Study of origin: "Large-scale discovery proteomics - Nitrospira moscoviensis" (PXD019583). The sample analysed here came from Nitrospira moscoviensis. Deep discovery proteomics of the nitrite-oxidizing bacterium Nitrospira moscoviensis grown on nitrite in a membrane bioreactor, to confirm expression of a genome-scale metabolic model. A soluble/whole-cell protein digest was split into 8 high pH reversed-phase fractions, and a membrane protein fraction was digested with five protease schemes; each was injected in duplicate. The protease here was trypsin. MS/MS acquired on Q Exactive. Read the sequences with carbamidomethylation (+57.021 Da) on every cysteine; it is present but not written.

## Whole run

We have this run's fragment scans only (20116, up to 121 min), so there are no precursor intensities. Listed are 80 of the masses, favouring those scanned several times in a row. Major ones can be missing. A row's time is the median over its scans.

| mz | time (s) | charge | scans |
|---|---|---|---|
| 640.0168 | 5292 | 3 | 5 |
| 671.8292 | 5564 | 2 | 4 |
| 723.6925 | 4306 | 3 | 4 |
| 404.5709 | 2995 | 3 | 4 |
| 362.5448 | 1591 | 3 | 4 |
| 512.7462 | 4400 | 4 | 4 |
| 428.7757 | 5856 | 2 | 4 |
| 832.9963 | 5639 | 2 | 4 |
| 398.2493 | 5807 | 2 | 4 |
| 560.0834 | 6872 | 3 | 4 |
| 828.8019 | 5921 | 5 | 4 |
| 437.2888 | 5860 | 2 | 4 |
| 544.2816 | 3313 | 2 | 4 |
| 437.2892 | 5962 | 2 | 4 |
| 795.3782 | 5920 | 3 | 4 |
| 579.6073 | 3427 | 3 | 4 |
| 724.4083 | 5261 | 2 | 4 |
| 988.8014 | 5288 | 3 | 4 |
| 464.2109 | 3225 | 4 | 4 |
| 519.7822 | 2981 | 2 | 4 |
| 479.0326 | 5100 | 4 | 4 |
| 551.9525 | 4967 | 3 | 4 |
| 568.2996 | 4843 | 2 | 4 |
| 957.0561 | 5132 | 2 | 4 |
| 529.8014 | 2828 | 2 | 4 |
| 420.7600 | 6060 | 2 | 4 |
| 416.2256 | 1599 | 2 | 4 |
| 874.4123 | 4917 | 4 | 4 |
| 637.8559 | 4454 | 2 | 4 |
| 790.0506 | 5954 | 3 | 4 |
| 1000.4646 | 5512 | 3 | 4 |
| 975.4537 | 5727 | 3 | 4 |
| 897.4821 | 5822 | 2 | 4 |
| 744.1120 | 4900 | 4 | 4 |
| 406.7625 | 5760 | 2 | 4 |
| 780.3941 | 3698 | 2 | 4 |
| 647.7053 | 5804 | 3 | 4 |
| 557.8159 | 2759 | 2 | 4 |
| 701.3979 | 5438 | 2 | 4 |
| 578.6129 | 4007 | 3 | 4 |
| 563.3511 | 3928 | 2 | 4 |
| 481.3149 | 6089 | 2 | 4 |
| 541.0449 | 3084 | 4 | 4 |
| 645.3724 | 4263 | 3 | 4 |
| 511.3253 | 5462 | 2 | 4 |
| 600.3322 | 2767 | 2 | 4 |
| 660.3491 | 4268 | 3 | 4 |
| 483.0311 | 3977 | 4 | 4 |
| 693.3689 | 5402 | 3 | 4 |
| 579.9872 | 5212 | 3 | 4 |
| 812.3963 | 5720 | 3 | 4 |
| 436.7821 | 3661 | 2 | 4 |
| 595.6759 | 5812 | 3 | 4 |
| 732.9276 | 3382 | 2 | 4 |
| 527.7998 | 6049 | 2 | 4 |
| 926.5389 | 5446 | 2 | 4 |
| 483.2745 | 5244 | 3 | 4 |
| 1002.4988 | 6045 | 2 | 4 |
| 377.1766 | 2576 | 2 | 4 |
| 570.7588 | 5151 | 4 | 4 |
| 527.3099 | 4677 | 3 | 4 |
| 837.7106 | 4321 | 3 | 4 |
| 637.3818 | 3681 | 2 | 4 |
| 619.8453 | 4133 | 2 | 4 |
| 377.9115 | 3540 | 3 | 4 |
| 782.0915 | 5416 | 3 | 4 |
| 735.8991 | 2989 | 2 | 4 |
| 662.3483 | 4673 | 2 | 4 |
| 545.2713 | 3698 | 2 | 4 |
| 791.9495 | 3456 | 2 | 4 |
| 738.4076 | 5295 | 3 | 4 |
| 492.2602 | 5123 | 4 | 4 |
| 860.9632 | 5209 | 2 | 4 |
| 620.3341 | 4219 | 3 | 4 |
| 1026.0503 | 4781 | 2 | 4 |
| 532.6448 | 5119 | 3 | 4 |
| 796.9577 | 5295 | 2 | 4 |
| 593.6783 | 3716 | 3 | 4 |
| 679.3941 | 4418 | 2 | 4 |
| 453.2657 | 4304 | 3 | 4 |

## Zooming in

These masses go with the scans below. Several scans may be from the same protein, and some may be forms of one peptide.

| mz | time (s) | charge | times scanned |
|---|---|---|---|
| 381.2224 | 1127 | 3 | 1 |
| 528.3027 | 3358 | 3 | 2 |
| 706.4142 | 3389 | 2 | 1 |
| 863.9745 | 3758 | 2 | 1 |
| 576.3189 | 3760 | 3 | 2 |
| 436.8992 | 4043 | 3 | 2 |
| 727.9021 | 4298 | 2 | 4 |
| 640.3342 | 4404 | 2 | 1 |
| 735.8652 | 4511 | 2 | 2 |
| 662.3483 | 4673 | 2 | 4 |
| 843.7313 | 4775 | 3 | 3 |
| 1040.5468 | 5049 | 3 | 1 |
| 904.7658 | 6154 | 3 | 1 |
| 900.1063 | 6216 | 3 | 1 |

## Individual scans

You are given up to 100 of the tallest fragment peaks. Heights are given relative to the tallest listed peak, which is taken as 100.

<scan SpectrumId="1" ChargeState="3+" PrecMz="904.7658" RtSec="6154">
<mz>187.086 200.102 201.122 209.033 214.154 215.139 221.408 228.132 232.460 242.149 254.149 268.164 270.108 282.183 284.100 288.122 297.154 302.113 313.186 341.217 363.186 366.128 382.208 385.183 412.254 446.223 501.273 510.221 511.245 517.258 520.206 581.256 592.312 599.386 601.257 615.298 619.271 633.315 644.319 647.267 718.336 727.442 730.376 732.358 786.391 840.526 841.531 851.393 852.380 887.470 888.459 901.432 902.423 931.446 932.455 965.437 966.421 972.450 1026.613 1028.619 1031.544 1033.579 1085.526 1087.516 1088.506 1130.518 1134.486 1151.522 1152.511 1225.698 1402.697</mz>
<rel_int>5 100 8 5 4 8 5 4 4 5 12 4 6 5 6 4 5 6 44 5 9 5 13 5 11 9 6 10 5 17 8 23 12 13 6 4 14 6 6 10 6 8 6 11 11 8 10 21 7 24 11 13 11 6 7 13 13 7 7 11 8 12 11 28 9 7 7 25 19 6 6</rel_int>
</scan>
Sequence: AQIVSYDATVLDWVWNGNVAM(ox)SEK (prob. 90%)
Peak labels:
| m/z | ion |
|---|---|
| 200.102 | b2 |
| 313.186 | b3 |
| 341.217 | internal QIV |
| 363.186 | y3 |
| 366.128 | internal SYD |
| 385.183 | internal NGNV |
| 412.254 | b4 |
| 446.223 | y4-CH4SO |
| 510.221 | y4 |
| 517.258 | y5-CH4SO |
| 581.256 | y5 |
| 851.393 | y8 |
| 901.432 | y9-CH4SO |
| 931.446 | b9-H2O |
| 932.455 | b9-H2O+i |
| 965.437 | y9 |
| 1087.516 | y10-CH4SO |
| 1134.486 | y10-NH3 |

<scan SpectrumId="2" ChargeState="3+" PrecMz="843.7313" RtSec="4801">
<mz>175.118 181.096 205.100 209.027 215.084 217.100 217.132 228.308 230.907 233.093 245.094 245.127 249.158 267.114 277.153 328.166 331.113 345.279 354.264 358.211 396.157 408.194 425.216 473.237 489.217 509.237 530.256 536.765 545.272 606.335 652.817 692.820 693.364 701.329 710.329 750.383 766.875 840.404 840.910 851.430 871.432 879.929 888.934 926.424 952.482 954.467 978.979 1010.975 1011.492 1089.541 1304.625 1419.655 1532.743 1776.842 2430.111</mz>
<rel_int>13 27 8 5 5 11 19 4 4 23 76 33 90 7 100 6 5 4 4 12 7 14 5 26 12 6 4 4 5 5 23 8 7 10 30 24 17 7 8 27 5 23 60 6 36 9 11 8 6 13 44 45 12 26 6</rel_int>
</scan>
Sequence: LYMTPM(ox)PFLN(deam)GGTHTTGSGLNFR (prob. 95%)
Peak labels:
| m/z | ion |
|---|---|
| 175.118 | y1 |
| 205.100 | internal MT-CO |
| 215.084 | internal MT-H2O |
| 217.100 | internal PM(ox)-CO |
| 217.132 | internal PF-CO |
| 233.093 | internal MT |
| 245.094 | internal PM(ox) |
| 245.127 | internal PF |
| 249.158 | a2 |
| 277.153 | b2 |
| 358.211 | internal PFL |
| 396.157 | internal YMT |
| 408.194 | b3 |
| 473.237 | internal PFLN(deam) |
| 489.217 | internal PM(ox)PF |
| 509.237 | b4 |
| 530.256 | internal PFLN(deam)G |
| 536.765 | y10-NH3^2 |
| 545.272 | y10^2 |
| 606.335 | y5 |
| 652.817 | y13^2 |
| 693.364 | y6 |
| 701.329 | y14-H2O^2 |
| 710.329 | y14^2 |
| 750.383 | y7 |
| 766.875 | y15^2 |
| 840.404 | y16^2 |
| 840.910 | y16^2+i |
| 851.430 | y8 |
| 879.929 | y17-H2O^2 |
| 888.934 | y17^2 |
| 952.482 | y9 |
| 978.979 | y19-CH4SO^2 |
| 1010.975 | y19^2 |
| 1089.541 | y10 |
| 1304.625 | y13 |
| 1419.655 | y14 |
| 1532.743 | y15 |
| 1776.842 | y17 |

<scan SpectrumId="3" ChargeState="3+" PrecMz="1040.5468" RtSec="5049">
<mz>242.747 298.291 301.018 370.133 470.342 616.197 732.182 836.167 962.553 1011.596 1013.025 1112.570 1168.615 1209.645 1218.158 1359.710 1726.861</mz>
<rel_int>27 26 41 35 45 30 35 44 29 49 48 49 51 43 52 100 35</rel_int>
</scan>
Sequence: AINGNTIVLAQGLKN(deam)DHPANDIVTVEFVR (prob. 30%); alternatively AIN(deam)GNTIVLAQGLKNDHPANDIVTVEFVR (prob. 20%); alternatively AINGN(deam)TIVLAQGLKNDHPANDIVTVEFVR (prob. 5%)
Peak labels for the leading candidate:
| m/z | ion |
|---|---|
| 962.553 | y8 |
| 1013.025 | y18^2 |
| 1112.570 | y20^2 |
| 1209.645 | y22-H2O^2 |
| 1359.710 | y12 |
| 1726.861 | y15 |

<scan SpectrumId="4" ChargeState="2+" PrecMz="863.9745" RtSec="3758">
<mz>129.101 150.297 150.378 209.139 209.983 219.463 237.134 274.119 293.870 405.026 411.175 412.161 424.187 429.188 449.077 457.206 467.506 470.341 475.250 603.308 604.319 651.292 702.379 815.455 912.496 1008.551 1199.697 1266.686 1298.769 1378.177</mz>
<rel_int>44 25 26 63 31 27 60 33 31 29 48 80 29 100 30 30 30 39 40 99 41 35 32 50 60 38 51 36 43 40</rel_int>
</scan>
Sequence: QYHVGTLILVGADNVK (prob. 90%)
Peak labels:
| m/z | ion |
|---|---|
| 129.101 | y1-H2O |
| 209.139 | internal HV-CO |
| 237.134 | internal HV |
| 274.119 | b2-H2O |
| 411.175 | b3-H2O |
| 412.161 | b3-NH3 |
| 429.188 | b3 |
| 475.250 | y4 |
| 603.308 | y6 |
| 702.379 | y7 |
| 815.455 | y8 |
| 912.496 | b8 |
| 1008.551 | b9-NH3 |
| 1199.697 | y12 |
| 1298.769 | y13 |

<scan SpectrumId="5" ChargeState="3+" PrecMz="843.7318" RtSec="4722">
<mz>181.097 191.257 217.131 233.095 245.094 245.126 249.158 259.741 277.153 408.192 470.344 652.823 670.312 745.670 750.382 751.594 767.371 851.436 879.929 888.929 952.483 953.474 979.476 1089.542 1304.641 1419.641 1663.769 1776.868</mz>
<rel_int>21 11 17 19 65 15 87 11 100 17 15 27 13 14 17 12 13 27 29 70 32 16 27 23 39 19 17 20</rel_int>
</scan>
Sequence: LYMTPM(ox)PFLN(deam)GGTHTTGSGLNFR (prob. 40%)
Peak labels:
| m/z | ion |
|---|---|
| 217.131 | internal PF-CO |
| 233.095 | internal MT |
| 245.094 | internal PM(ox) |
| 245.126 | internal PF |
| 249.158 | a2 |
| 277.153 | b2 |
| 408.192 | b3 |
| 652.823 | y13^2 |
| 750.382 | y7 |
| 851.436 | y8 |
| 879.929 | y17-H2O^2 |
| 888.929 | y17^2 |
| 952.483 | y9 |
| 1089.542 | y10 |
| 1304.641 | y13 |
| 1419.641 | y14 |
| 1776.868 | y17 |

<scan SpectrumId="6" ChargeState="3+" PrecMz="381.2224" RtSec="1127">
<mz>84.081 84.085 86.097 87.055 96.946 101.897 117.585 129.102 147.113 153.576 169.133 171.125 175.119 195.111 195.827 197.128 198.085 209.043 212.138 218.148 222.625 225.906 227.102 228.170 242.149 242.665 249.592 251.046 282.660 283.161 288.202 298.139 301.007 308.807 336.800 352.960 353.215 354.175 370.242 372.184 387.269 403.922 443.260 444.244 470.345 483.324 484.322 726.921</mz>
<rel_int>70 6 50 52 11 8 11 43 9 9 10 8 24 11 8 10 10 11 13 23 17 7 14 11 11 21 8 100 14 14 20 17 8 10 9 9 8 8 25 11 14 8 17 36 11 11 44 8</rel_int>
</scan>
Sequence: KIQITNPEAK (prob. 99%)
Peak labels:
| m/z | ion |
|---|---|
| 84.081 | imm(K-NH3) |
| 86.097 | imm(L/I) |
| 87.055 | imm(N) |
| 129.102 | y1-H2O |
| 147.113 | y1 |
| 218.148 | y2 |
| 222.625 | y4^2 |
| 298.139 | internal PEA |
| 353.215 | b3-NH3 |
| 370.242 | b3 |
| 444.244 | y4 |
| 483.324 | b4 |

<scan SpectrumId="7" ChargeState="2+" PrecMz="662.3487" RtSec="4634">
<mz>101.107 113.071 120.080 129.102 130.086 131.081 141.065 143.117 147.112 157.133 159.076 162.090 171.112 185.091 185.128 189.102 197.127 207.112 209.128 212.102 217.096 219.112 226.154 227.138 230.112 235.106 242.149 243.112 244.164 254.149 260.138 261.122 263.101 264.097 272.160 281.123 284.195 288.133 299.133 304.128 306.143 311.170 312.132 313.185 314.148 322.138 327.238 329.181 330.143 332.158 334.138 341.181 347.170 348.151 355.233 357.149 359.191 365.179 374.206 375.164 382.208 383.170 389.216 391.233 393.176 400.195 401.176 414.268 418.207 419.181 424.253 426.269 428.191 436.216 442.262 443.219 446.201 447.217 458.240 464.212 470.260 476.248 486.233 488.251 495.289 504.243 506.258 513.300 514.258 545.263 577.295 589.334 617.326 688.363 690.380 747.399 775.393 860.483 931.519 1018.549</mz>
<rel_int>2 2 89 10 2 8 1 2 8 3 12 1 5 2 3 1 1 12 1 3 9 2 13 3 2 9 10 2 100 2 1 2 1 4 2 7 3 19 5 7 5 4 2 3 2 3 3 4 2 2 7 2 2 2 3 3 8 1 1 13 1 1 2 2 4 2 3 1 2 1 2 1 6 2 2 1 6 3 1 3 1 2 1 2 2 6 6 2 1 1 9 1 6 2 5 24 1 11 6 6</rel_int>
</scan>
Sequence: ASFSAIGLAFDPK (prob. 99%)
Peak labels:
| m/z | ion |
|---|---|
| 101.107 | imm(K) |
| 120.080 | imm(F) |
| 129.102 | y1-H2O |
| 130.086 | y1-NH3 |
| 131.081 | a2 |
| 141.065 | b2-H2O |
| 143.117 | internal IG-CO |
| 147.112 | y1 |
| 157.133 | internal AI-CO |
| 159.076 | b2 |
| 171.112 | internal IG |
| 185.128 | internal AI |
| 207.112 | internal SF-CO |
| 217.096 | internal SF-H2O |
| 219.112 | internal AF |
| 226.154 | y2-H2O |
| 227.138 | y2-NH3 |
| 235.106 | internal SF |
| 242.149 | internal AIG |
| 244.164 | y2 |
| 254.149 | internal SAI-H2O |
| 263.101 | internal FD |
| 272.160 | internal SAI |
| 284.195 | internal IGL |
| 288.133 | b3-H2O |
| 304.128 | internal SFS-H2O |
| 306.143 | b3 |
| 322.138 | internal SFS |
| 329.181 | internal SAIG |
| 334.138 | internal AFD |
| 341.181 | y3-H2O |
| 355.233 | internal AIGL |
| 359.191 | y3 |
| 365.179 | a4 |
| 374.206 | y7^2 |
| 375.164 | b4-H2O |
| 389.216 | internal GLAF |
| 393.176 | b4 |
| 436.216 | a5 |
| 446.201 | b5-H2O |
| 464.212 | b5 |
| 488.251 | y4-H2O |
| 506.258 | y4 |
| 577.295 | b6 |
| 690.380 | y6 |
| 747.399 | b8 |
| 860.483 | y8 |
| 931.519 | y9 |
| 1018.549 | y10 |

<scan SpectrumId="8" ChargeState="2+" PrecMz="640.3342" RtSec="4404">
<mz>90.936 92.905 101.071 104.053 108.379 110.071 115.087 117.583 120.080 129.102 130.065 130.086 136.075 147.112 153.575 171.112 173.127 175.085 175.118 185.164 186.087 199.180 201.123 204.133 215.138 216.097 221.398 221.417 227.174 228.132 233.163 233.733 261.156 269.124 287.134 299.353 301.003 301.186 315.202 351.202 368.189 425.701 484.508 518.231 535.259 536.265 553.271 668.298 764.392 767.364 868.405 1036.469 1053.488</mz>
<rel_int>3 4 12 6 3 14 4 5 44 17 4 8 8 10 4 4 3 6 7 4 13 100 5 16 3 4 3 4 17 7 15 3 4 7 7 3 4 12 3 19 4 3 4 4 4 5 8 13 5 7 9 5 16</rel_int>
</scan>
Sequence: LIGQTVDW(ox)FGK (prob. 90%)
Peak labels:
| m/z | ion |
|---|---|
| 101.071 | imm(Q) |
| 120.080 | imm(F) |
| 129.102 | y1-H2O |
| 130.086 | y1-NH3 |
| 147.112 | y1 |
| 171.112 | internal IG |
| 173.127 | internal TV-CO |
| 186.087 | internal GQ |
| 199.180 | a2 |
| 201.123 | internal TV |
| 204.133 | y2 |
| 227.174 | b2 |
| 269.124 | internal GQT-H2O |
| 287.134 | internal GQT |
| 351.202 | y3 |
| 425.701 | y7-H2O^2 |
| 535.259 | y4-H2O |
| 553.271 | y4 |
| 668.298 | y5 |
| 767.364 | y6 |
| 868.405 | y7 |
| 1036.469 | y9-NH3 |
| 1053.488 | y9 |

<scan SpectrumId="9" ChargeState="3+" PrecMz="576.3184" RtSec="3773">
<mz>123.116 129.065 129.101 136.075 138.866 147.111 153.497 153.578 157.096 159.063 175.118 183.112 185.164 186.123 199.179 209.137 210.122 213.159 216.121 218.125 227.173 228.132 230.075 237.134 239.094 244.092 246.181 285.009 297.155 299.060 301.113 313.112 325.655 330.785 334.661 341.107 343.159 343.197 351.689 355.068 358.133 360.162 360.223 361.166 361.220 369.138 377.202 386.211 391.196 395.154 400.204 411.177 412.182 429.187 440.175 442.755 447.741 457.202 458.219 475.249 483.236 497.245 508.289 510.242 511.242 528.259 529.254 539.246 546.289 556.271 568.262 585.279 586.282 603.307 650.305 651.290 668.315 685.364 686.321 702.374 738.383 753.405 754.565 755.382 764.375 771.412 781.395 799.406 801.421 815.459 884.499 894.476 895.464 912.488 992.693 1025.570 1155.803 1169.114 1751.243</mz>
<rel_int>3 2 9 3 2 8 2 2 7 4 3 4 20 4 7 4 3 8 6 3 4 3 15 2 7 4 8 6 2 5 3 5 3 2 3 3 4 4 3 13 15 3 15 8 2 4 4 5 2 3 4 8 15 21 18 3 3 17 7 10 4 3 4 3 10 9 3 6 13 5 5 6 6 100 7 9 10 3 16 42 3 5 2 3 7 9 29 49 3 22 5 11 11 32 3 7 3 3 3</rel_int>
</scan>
Same neutral mass as scan 4, in a different charge state and at about the same time. Shared peaks include that scan's b3, b8, y4, y6, y7 and y8.
Sequence: QYHVGTLILVGADNVK (prob. 99%)
Peak labels:
| m/z | ion |
|---|---|
| 129.065 | internal GA |
| 129.101 | y1-H2O |
| 136.075 | imm(Y) |
| 147.111 | y1 |
| 157.096 | internal VG |
| 185.164 | internal LV-CO |
| 199.179 | internal LI-CO |
| 209.137 | internal HV-CO |
| 213.159 | internal LV |
| 227.173 | internal LI |
| 228.132 | internal VGA |
| 230.075 | internal DN |
| 237.134 | internal HV |
| 244.092 | internal GAD |
| 246.181 | y2 |
| 301.113 | internal ADN |
| 334.661 | b6-H2O^2 |
| 343.159 | internal VGAD |
| 343.197 | y3-NH3 |
| 351.689 | y7^2 |
| 358.133 | internal GADN |
| 360.223 | y3 |
| 391.196 | b7-H2O^2 |
| 400.204 | b7^2 |
| 411.177 | b3-H2O |
| 429.187 | b3 |
| 447.741 | b8-H2O^2 |
| 458.219 | y4-NH3 |
| 475.249 | y4 |
| 510.242 | b4-H2O |
| 528.259 | b4 |
| 529.254 | y5-NH3 |
| 546.289 | y5 |
| 585.279 | b5 |
| 586.282 | y6-NH3 |
| 603.307 | y6 |
| 668.315 | b6-H2O |
| 686.321 | b6 |
| 702.374 | y7 |
| 771.412 | a7 |
| 781.395 | b7-H2O |
| 799.406 | b7 |
| 815.459 | y8 |
| 884.499 | a8 |
| 894.476 | b8-H2O |
| 895.464 | b8-NH3 |
| 912.488 | b8 |
| 1025.570 | b9 |

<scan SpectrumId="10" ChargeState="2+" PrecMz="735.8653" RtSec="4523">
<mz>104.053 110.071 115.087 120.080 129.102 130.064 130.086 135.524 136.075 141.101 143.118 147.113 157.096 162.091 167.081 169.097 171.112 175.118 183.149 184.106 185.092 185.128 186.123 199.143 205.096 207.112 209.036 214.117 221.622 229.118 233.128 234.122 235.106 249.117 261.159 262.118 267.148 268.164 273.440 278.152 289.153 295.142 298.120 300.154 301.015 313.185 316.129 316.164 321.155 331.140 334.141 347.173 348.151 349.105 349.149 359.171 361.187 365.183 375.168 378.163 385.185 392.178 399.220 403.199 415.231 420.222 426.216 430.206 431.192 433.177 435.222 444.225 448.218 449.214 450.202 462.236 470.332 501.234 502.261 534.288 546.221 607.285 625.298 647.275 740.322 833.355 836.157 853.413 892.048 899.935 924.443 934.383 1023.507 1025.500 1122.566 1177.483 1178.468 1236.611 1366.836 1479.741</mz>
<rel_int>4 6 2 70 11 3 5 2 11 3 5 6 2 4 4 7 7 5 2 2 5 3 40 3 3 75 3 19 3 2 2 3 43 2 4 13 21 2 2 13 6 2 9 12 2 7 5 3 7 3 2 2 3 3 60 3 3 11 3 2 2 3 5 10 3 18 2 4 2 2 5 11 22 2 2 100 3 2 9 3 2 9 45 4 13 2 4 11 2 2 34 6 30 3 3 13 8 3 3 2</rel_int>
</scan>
Sequence: SFNVVALDYPSMK (prob. 99%)
Peak labels:
| m/z | ion |
|---|---|
| 104.053 | imm(M) |
| 120.080 | imm(F) |
| 129.102 | y1-H2O |
| 130.086 | y1-NH3 |
| 136.075 | imm(Y) |
| 143.118 | internal VA-CO |
| 147.113 | y1 |
| 157.096 | internal PS-CO |
| 167.081 | internal PS-H2O |
| 171.112 | internal VA |
| 185.092 | internal PS |
| 185.128 | internal AL |
| 186.123 | internal NV-CO |
| 199.143 | internal VV |
| 207.112 | a2 |
| 214.117 | internal NV |
| 229.118 | internal LD |
| 234.122 | internal FN-CO |
| 235.106 | b2 |
| 262.118 | internal FN |
| 278.152 | y2 |
| 298.120 | internal PSM-H2O |
| 300.154 | internal ALD |
| 313.185 | internal NVV |
| 316.129 | internal PSM |
| 321.155 | a3 |
| 331.140 | b3-H2O |
| 347.173 | y3-H2O |
| 348.151 | y3-NH3 |
| 349.149 | b3 |
| 361.187 | internal FNV |
| 365.183 | y3 |
| 392.178 | internal LDY |
| 399.220 | internal VALD |
| 420.222 | a4 |
| 430.206 | b4-H2O |
| 431.192 | b4-NH3 |
| 444.225 | y4-H2O |
| 448.218 | b4 |
| 462.236 | y4 |
| 607.285 | y5-H2O |
| 625.298 | y5 |
| 740.322 | y6 |
| 853.413 | y7 |
| 924.443 | y8 |
| 1023.507 | y9 |
| 1122.566 | y10 |
| 1236.611 | y11 |

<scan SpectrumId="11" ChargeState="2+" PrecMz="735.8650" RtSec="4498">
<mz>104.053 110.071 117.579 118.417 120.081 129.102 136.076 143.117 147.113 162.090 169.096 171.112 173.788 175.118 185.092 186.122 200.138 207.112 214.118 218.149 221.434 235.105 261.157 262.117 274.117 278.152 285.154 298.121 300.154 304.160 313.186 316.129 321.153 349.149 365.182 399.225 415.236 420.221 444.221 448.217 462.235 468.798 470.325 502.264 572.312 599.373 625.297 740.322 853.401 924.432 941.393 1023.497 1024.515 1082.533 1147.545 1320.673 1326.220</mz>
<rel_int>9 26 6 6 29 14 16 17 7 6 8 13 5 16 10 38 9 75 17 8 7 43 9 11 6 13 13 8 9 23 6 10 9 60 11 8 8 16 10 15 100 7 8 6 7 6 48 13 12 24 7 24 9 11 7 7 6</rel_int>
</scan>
The same precursor as scan 10 and at about the same time. The peaks in common include that scan's y2, y3, y4, y5, y6, y7, y8 and y9.
Sequence: SFNVVALDYPSMK (prob. 99%)
Peak labels:
| m/z | ion |
|---|---|
| 104.053 | imm(M) |
| 120.081 | imm(F) |
| 129.102 | y1-H2O |
| 136.076 | imm(Y) |
| 143.117 | internal VA-CO |
| 147.113 | y1 |
| 171.112 | internal VA |
| 185.092 | internal PS |
| 186.122 | internal NV-CO |
| 207.112 | a2 |
| 214.118 | internal NV |
| 235.105 | b2 |
| 262.117 | internal FN |
| 278.152 | y2 |
| 298.121 | internal PSM-H2O |
| 300.154 | internal ALD |
| 313.186 | internal NVV |
| 316.129 | internal PSM |
| 321.153 | a3 |
| 349.149 | b3 |
| 365.182 | y3 |
| 420.221 | a4 |
| 444.221 | y4-H2O |
| 448.217 | b4 |
| 462.235 | y4 |
| 625.297 | y5 |
| 740.322 | y6 |
| 853.401 | y7 |
| 924.432 | y8 |
| 1023.497 | y9 |

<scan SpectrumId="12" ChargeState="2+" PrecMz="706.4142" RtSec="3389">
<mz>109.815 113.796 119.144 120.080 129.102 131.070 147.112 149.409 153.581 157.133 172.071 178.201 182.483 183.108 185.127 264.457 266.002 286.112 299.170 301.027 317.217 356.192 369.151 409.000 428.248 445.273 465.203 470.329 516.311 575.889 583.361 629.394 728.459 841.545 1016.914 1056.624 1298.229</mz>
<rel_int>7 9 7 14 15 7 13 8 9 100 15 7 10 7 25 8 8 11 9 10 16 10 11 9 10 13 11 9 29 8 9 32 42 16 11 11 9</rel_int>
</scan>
Sequence: AINGNTIVLAQGLK (prob. 99%)
Peak labels:
| m/z | ion |
|---|---|
| 129.102 | y1-H2O |
| 147.112 | y1 |
| 157.133 | a2 |
| 172.071 | internal NG |
| 185.127 | b2 |
| 286.112 | internal NGN |
| 299.170 | b3 |
| 317.217 | y3 |
| 356.192 | b4 |
| 428.248 | y4-NH3 |
| 445.273 | y4 |
| 516.311 | y5 |
| 629.394 | y6 |
| 728.459 | y7 |
| 841.545 | y8 |
| 1056.624 | y10 |

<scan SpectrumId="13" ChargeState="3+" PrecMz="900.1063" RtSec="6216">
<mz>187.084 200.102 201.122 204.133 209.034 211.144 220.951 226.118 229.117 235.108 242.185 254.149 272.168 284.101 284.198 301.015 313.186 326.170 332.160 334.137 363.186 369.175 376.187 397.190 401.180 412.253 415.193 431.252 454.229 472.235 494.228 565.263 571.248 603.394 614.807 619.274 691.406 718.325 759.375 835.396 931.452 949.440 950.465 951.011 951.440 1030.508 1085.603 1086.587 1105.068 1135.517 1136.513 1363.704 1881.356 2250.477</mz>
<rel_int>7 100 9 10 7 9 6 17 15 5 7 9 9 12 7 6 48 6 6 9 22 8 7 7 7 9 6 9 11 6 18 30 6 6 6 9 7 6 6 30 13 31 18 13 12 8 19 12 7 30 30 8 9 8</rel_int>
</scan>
Sequence: AQIVSYDATVLDWVWNGNVAMSEK via the M+2 peak (prob. 90%)
Peak labels:
| m/z | ion |
|---|---|
| 200.102 | b2 |
| 201.122 | internal TV |
| 229.117 | internal LD |
| 313.186 | b3 |
| 363.186 | y3 |
| 401.180 | internal DWV |
| 412.253 | b4 |
| 415.193 | internal LDW |
| 472.235 | internal WVW |
| 494.228 | y4 |
| 565.263 | y5 |
| 835.396 | y8 |
| 931.452 | b9-H2O |
| 949.440 | y9 |
| 1030.508 | b10-H2O |
| 1135.517 | y10 |
| 1136.513 | y10+i |

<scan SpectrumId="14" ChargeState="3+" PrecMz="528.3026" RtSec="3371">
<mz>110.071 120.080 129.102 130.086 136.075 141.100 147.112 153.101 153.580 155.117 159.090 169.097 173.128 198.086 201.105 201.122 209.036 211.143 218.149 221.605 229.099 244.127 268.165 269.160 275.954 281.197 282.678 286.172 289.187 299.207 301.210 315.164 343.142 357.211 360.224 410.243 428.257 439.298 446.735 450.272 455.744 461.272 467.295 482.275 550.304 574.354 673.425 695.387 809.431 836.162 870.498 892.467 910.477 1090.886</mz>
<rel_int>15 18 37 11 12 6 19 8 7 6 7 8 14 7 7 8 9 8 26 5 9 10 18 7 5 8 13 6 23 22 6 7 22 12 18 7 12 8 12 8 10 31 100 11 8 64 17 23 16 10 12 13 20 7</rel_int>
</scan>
Sequence: KGLPAPMNTVLTAAAK (prob. 99%)
Peak labels:
| m/z | ion |
|---|---|
| 129.102 | y1-H2O |
| 130.086 | y1-NH3 |
| 141.100 | b3-H2O^2 |
| 147.112 | y1 |
| 169.097 | b2-NH3 |
| 201.105 | internal PM-CO |
| 201.122 | y2-NH3 |
| 211.143 | internal LP |
| 218.149 | y2 |
| 229.099 | internal PM |
| 244.127 | internal TAA |
| 268.165 | internal GLP |
| 281.197 | b3-H2O |
| 282.678 | b6^2 |
| 289.187 | y3 |
| 299.207 | b3 |
| 315.164 | internal NTV |
| 343.142 | internal PMN |
| 357.211 | internal LTAA |
| 360.224 | y4 |
| 439.298 | a5 |
| 446.735 | b9-H2O^2 |
| 450.272 | b5-NH3 |
| 455.744 | b9^2 |
| 461.272 | y5 |
| 467.295 | b5 |
| 574.354 | y6 |
| 673.425 | y7 |
| 695.387 | b7 |
| 809.431 | b8 |
| 870.498 | y9-H2O |
| 892.467 | b9-H2O |
| 910.477 | b9 |

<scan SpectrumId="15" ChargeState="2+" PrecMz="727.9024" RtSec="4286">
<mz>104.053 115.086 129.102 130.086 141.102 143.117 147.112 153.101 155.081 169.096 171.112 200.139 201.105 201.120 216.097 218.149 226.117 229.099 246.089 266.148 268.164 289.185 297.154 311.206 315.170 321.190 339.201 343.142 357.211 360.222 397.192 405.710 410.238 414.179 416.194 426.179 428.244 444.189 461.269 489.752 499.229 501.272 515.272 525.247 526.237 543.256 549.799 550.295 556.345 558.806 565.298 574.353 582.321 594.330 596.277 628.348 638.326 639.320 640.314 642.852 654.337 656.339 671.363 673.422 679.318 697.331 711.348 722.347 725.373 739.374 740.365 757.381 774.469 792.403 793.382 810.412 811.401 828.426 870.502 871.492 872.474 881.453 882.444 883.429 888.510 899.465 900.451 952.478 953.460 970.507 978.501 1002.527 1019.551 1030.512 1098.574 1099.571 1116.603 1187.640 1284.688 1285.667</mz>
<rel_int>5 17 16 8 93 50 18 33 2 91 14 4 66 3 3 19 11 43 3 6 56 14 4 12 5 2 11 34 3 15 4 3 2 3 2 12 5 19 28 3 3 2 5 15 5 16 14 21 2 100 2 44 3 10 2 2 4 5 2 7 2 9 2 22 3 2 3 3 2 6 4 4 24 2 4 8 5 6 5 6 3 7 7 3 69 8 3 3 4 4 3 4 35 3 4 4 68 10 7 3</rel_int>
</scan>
Against scan 14, the neutral mass is about 128.10 Da lighter. The peaks in common include that scan's y1, y2, y3, y4, y5, y6 and y7. Moved by the same mass: scan 14's b3 to 171.112 (b2 here), b5 to 339.201 (b4 here).
Sequence: GLPAPMNTVLTAAAK (prob. 99%)
Peak labels:
| m/z | ion |
|---|---|
| 104.053 | imm(M) |
| 129.102 | y1-H2O |
| 130.086 | y1-NH3 |
| 141.102 | internal PA-CO |
| 143.117 | a2 |
| 147.112 | y1 |
| 153.101 | b2-H2O |
| 169.096 | internal PA |
| 171.112 | b2 |
| 200.139 | y2-H2O |
| 201.105 | internal PM-CO |
| 201.120 | y2-NH3 |
| 216.097 | internal NT |
| 218.149 | y2 |
| 229.099 | internal PM |
| 246.089 | internal MN |
| 266.148 | internal PAP |
| 268.164 | b3 |
| 289.185 | y3 |
| 311.206 | a4 |
| 321.190 | b4-H2O |
| 339.201 | b4 |
| 343.142 | internal PMN |
| 357.211 | internal LTAA |
| 360.222 | y4 |
| 414.179 | internal APMN |
| 444.189 | internal PMNT |
| 461.269 | y5 |
| 501.272 | y10-H2O^2 |
| 543.256 | internal PMNTV |
| 549.799 | y11-H2O^2 |
| 550.295 | y11-NH3^2 |
| 556.345 | y6-H2O |
| 558.806 | y11^2 |
| 574.353 | y6 |
| 642.852 | y13^2 |
| 656.339 | internal PMNTVL |
| 673.422 | y7 |
| 774.469 | y8 |
| 870.502 | y9-H2O |
| 871.492 | y9-NH3 |
| 881.453 | b9 |
| 888.510 | y9 |
| 1002.527 | y10-NH3 |
| 1019.551 | y10 |
| 1099.571 | y11-NH3 |
| 1116.603 | y11 |
| 1187.640 | y12 |
| 1284.688 | y13 |

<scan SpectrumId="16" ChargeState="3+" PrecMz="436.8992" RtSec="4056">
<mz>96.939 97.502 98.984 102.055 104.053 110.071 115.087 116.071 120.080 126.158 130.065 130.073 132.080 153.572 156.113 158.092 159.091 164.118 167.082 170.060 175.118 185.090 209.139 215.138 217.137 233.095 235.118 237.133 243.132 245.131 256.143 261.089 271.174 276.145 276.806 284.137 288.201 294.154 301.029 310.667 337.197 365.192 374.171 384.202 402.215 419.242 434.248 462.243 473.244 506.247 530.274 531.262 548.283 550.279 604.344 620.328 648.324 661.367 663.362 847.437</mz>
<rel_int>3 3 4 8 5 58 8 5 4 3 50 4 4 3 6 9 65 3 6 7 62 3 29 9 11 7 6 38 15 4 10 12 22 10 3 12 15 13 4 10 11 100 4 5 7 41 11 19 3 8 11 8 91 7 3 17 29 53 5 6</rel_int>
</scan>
Sequence: HVGAPWLEMIR (prob. 99%)
Peak labels:
| m/z | ion |
|---|---|
| 102.055 | imm(E) |
| 104.053 | imm(M) |
| 110.071 | imm(H) |
| 158.092 | y1-NH3 |
| 159.091 | imm(W) |
| 175.118 | y1 |
| 209.139 | a2 |
| 215.138 | internal LE-CO |
| 217.137 | internal MI-CO |
| 233.095 | internal EM-CO |
| 237.133 | b2 |
| 243.132 | internal LE |
| 245.131 | internal MI |
| 256.143 | internal PW-CO |
| 261.089 | internal EM |
| 271.174 | y2-NH3 |
| 276.145 | b3-H2O |
| 284.137 | internal PW |
| 288.201 | y2 |
| 294.154 | b3 |
| 337.197 | a4 |
| 365.192 | b4 |
| 374.171 | internal LEM |
| 402.215 | y3-NH3 |
| 419.242 | y3 |
| 434.248 | a5 |
| 462.243 | b5 |
| 530.274 | y4-H2O |
| 531.262 | y4-NH3 |
| 548.283 | y4 |
| 620.328 | a6 |
| 648.324 | b6 |
| 661.367 | y5 |
| 847.437 | y6 |

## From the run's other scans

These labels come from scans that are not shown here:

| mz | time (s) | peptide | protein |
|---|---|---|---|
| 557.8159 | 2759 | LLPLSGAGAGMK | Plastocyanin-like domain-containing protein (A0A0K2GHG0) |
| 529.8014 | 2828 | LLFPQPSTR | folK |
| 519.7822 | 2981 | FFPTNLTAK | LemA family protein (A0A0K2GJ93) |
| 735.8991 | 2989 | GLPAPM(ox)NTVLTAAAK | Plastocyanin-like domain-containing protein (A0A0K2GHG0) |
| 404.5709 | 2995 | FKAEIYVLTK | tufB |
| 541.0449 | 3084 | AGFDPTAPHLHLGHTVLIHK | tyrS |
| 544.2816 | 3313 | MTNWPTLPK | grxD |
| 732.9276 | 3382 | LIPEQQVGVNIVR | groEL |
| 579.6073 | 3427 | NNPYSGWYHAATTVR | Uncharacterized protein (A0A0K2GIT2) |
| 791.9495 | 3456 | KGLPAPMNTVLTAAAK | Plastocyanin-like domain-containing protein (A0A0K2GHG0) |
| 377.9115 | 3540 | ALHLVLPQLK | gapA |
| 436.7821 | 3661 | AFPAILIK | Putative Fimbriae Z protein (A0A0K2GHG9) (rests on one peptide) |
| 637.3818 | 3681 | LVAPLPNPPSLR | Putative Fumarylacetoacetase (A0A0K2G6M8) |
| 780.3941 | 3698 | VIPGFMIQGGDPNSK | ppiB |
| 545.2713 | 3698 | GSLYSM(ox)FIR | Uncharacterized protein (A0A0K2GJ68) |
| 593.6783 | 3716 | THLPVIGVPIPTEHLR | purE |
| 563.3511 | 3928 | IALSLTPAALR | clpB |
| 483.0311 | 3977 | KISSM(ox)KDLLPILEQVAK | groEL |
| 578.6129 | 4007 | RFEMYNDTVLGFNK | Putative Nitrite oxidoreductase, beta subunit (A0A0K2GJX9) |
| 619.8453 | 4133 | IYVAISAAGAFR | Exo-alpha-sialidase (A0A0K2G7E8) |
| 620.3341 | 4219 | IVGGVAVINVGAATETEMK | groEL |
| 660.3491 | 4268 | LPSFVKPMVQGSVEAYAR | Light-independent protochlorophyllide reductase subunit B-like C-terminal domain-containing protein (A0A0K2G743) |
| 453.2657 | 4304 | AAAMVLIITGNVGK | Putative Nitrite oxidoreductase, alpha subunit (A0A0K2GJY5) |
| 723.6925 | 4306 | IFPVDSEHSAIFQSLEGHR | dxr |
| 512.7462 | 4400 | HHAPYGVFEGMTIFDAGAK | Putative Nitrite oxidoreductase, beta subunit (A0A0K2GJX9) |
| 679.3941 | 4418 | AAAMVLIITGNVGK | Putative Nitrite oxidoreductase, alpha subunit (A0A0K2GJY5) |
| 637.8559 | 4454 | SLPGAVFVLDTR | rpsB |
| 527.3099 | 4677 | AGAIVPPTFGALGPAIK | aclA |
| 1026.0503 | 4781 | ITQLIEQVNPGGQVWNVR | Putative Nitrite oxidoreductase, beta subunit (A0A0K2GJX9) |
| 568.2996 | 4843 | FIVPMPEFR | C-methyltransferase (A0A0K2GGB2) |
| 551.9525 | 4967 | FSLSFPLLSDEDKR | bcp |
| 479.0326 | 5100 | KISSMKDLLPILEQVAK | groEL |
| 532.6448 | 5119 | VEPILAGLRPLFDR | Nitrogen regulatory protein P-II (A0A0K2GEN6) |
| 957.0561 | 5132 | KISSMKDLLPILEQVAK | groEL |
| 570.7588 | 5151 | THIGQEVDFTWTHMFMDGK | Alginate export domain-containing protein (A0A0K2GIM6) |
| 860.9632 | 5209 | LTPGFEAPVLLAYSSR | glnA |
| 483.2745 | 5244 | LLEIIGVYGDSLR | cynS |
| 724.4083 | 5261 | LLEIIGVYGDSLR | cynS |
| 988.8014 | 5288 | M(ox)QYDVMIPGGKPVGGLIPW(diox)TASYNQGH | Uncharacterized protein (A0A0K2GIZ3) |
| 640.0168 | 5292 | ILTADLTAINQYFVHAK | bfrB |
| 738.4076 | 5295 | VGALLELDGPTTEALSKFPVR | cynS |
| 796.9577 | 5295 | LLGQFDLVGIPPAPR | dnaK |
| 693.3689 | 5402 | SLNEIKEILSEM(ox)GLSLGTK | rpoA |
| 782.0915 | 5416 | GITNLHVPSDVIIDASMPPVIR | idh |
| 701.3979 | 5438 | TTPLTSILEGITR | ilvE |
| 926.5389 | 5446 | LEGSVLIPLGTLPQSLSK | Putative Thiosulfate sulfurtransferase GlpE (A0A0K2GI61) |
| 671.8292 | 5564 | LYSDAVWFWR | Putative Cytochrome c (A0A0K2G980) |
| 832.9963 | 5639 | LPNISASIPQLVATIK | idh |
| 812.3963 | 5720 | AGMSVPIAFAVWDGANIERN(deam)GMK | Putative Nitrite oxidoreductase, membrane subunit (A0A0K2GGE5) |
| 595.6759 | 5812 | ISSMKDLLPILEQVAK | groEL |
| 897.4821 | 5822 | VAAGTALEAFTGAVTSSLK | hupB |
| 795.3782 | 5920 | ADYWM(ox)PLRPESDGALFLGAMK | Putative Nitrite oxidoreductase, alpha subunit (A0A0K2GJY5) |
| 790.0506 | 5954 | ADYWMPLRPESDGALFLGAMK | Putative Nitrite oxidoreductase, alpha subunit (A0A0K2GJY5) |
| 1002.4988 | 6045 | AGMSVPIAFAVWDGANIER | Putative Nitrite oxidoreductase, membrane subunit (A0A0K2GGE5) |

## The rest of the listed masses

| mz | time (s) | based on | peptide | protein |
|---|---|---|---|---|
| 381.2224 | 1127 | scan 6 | KIQITNPEAK | Plastocyanin-like domain-containing protein (A0A0K2GHG0) |
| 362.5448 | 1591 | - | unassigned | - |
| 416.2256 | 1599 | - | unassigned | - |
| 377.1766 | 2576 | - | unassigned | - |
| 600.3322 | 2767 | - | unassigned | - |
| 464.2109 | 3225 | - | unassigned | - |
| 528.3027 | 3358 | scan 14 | KGLPAPMNTVLTAAAK | Plastocyanin-like domain-containing protein (A0A0K2GHG0) |
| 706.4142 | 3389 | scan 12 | AINGNTIVLAQGLK | Plastocyanin-like domain-containing protein (A0A0K2GHG0) |
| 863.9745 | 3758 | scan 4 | QYHVGTLILVGADNVK | Plastocyanin-like domain-containing protein (A0A0K2GHG0) |
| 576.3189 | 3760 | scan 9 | QYHVGTLILVGADNVK | Plastocyanin-like domain-containing protein (A0A0K2GHG0) |
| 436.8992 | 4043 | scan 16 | HVGAPWLEMIR | Plastocyanin-like domain-containing protein (A0A0K2GHG0) |
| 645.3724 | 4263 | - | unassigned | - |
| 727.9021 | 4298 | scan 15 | GLPAPMNTVLTAAAK | Plastocyanin-like domain-containing protein (A0A0K2GHG0) |
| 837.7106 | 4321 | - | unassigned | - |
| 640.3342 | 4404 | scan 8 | LIGQTVDW(ox)FGK | Plastocyanin-like domain-containing protein (A0A0K2GHG0) |
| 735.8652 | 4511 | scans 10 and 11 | SFNVVALDYPSMK | Plastocyanin-like domain-containing protein (A0A0K2GHG0) |
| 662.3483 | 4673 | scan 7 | ASFSAIGLAFDPK | Plastocyanin-like domain-containing protein (A0A0K2GHG0) |
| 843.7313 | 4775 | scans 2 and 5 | LYMTPM(ox)PFLN(deam)GGTHTTGSGLNFR | Plastocyanin-like domain-containing protein (A0A0K2GHG0) |
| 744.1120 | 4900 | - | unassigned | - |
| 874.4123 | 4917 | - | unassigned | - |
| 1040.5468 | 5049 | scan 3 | AINGNTIVLAQGLKN(deam)DHPANDIVTVEFVR (only a guess) | Plastocyanin-like domain-containing protein (A0A0K2GHG0), if the peptide is right |
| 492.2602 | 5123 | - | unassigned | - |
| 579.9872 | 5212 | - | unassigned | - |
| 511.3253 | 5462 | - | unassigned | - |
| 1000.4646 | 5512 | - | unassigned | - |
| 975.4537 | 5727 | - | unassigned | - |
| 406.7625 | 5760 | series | likely an ethoxylated polymer, one of a series with steps of C2H4O | - |
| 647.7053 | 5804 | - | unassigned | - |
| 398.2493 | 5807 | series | likely an ethoxylated polymer, one of a series with steps of C2H4O | - |
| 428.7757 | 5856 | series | likely an ethoxylated polymer, one of a series with steps of C2H4O | - |
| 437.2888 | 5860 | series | likely an ethoxylated polymer, one of a series with steps of C2H4O | - |
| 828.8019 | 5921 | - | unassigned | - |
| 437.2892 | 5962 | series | likely an ethoxylated polymer, one of a series with steps of C2H4O | - |
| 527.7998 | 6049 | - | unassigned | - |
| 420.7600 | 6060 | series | likely an ethoxylated polymer, one of a series with steps of C2H4O | - |
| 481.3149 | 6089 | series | likely an ethoxylated polymer, one of a series with steps of C2H4O | - |
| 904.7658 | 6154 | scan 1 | AQIVSYDATVLDWVWNGNVAM(ox)SEK | Plastocyanin-like domain-containing protein (A0A0K2GHG0) |
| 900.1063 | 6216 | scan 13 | AQIVSYDATVLDWVWNGNVAMSEK via the M+2 peak | Plastocyanin-like domain-containing protein (A0A0K2GHG0) |
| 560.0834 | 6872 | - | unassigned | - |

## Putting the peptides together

- Scans 1, 2, 4, 6, 7, 8, 9, 10, 11, 12, 13, 14, 15 and 16: 11 peptides of Plastocyanin-like domain-containing protein (NITMOv2_3660, A0A0K2GHG0). These scans cover residues 568-578, 621-644, 692-702, 852-867, 880-895, 904-917, 1050-1072, 1229-1241, 1257-1266 and 1309-1321 of its 1614 residues. Scans 3 and 5 may belong here too.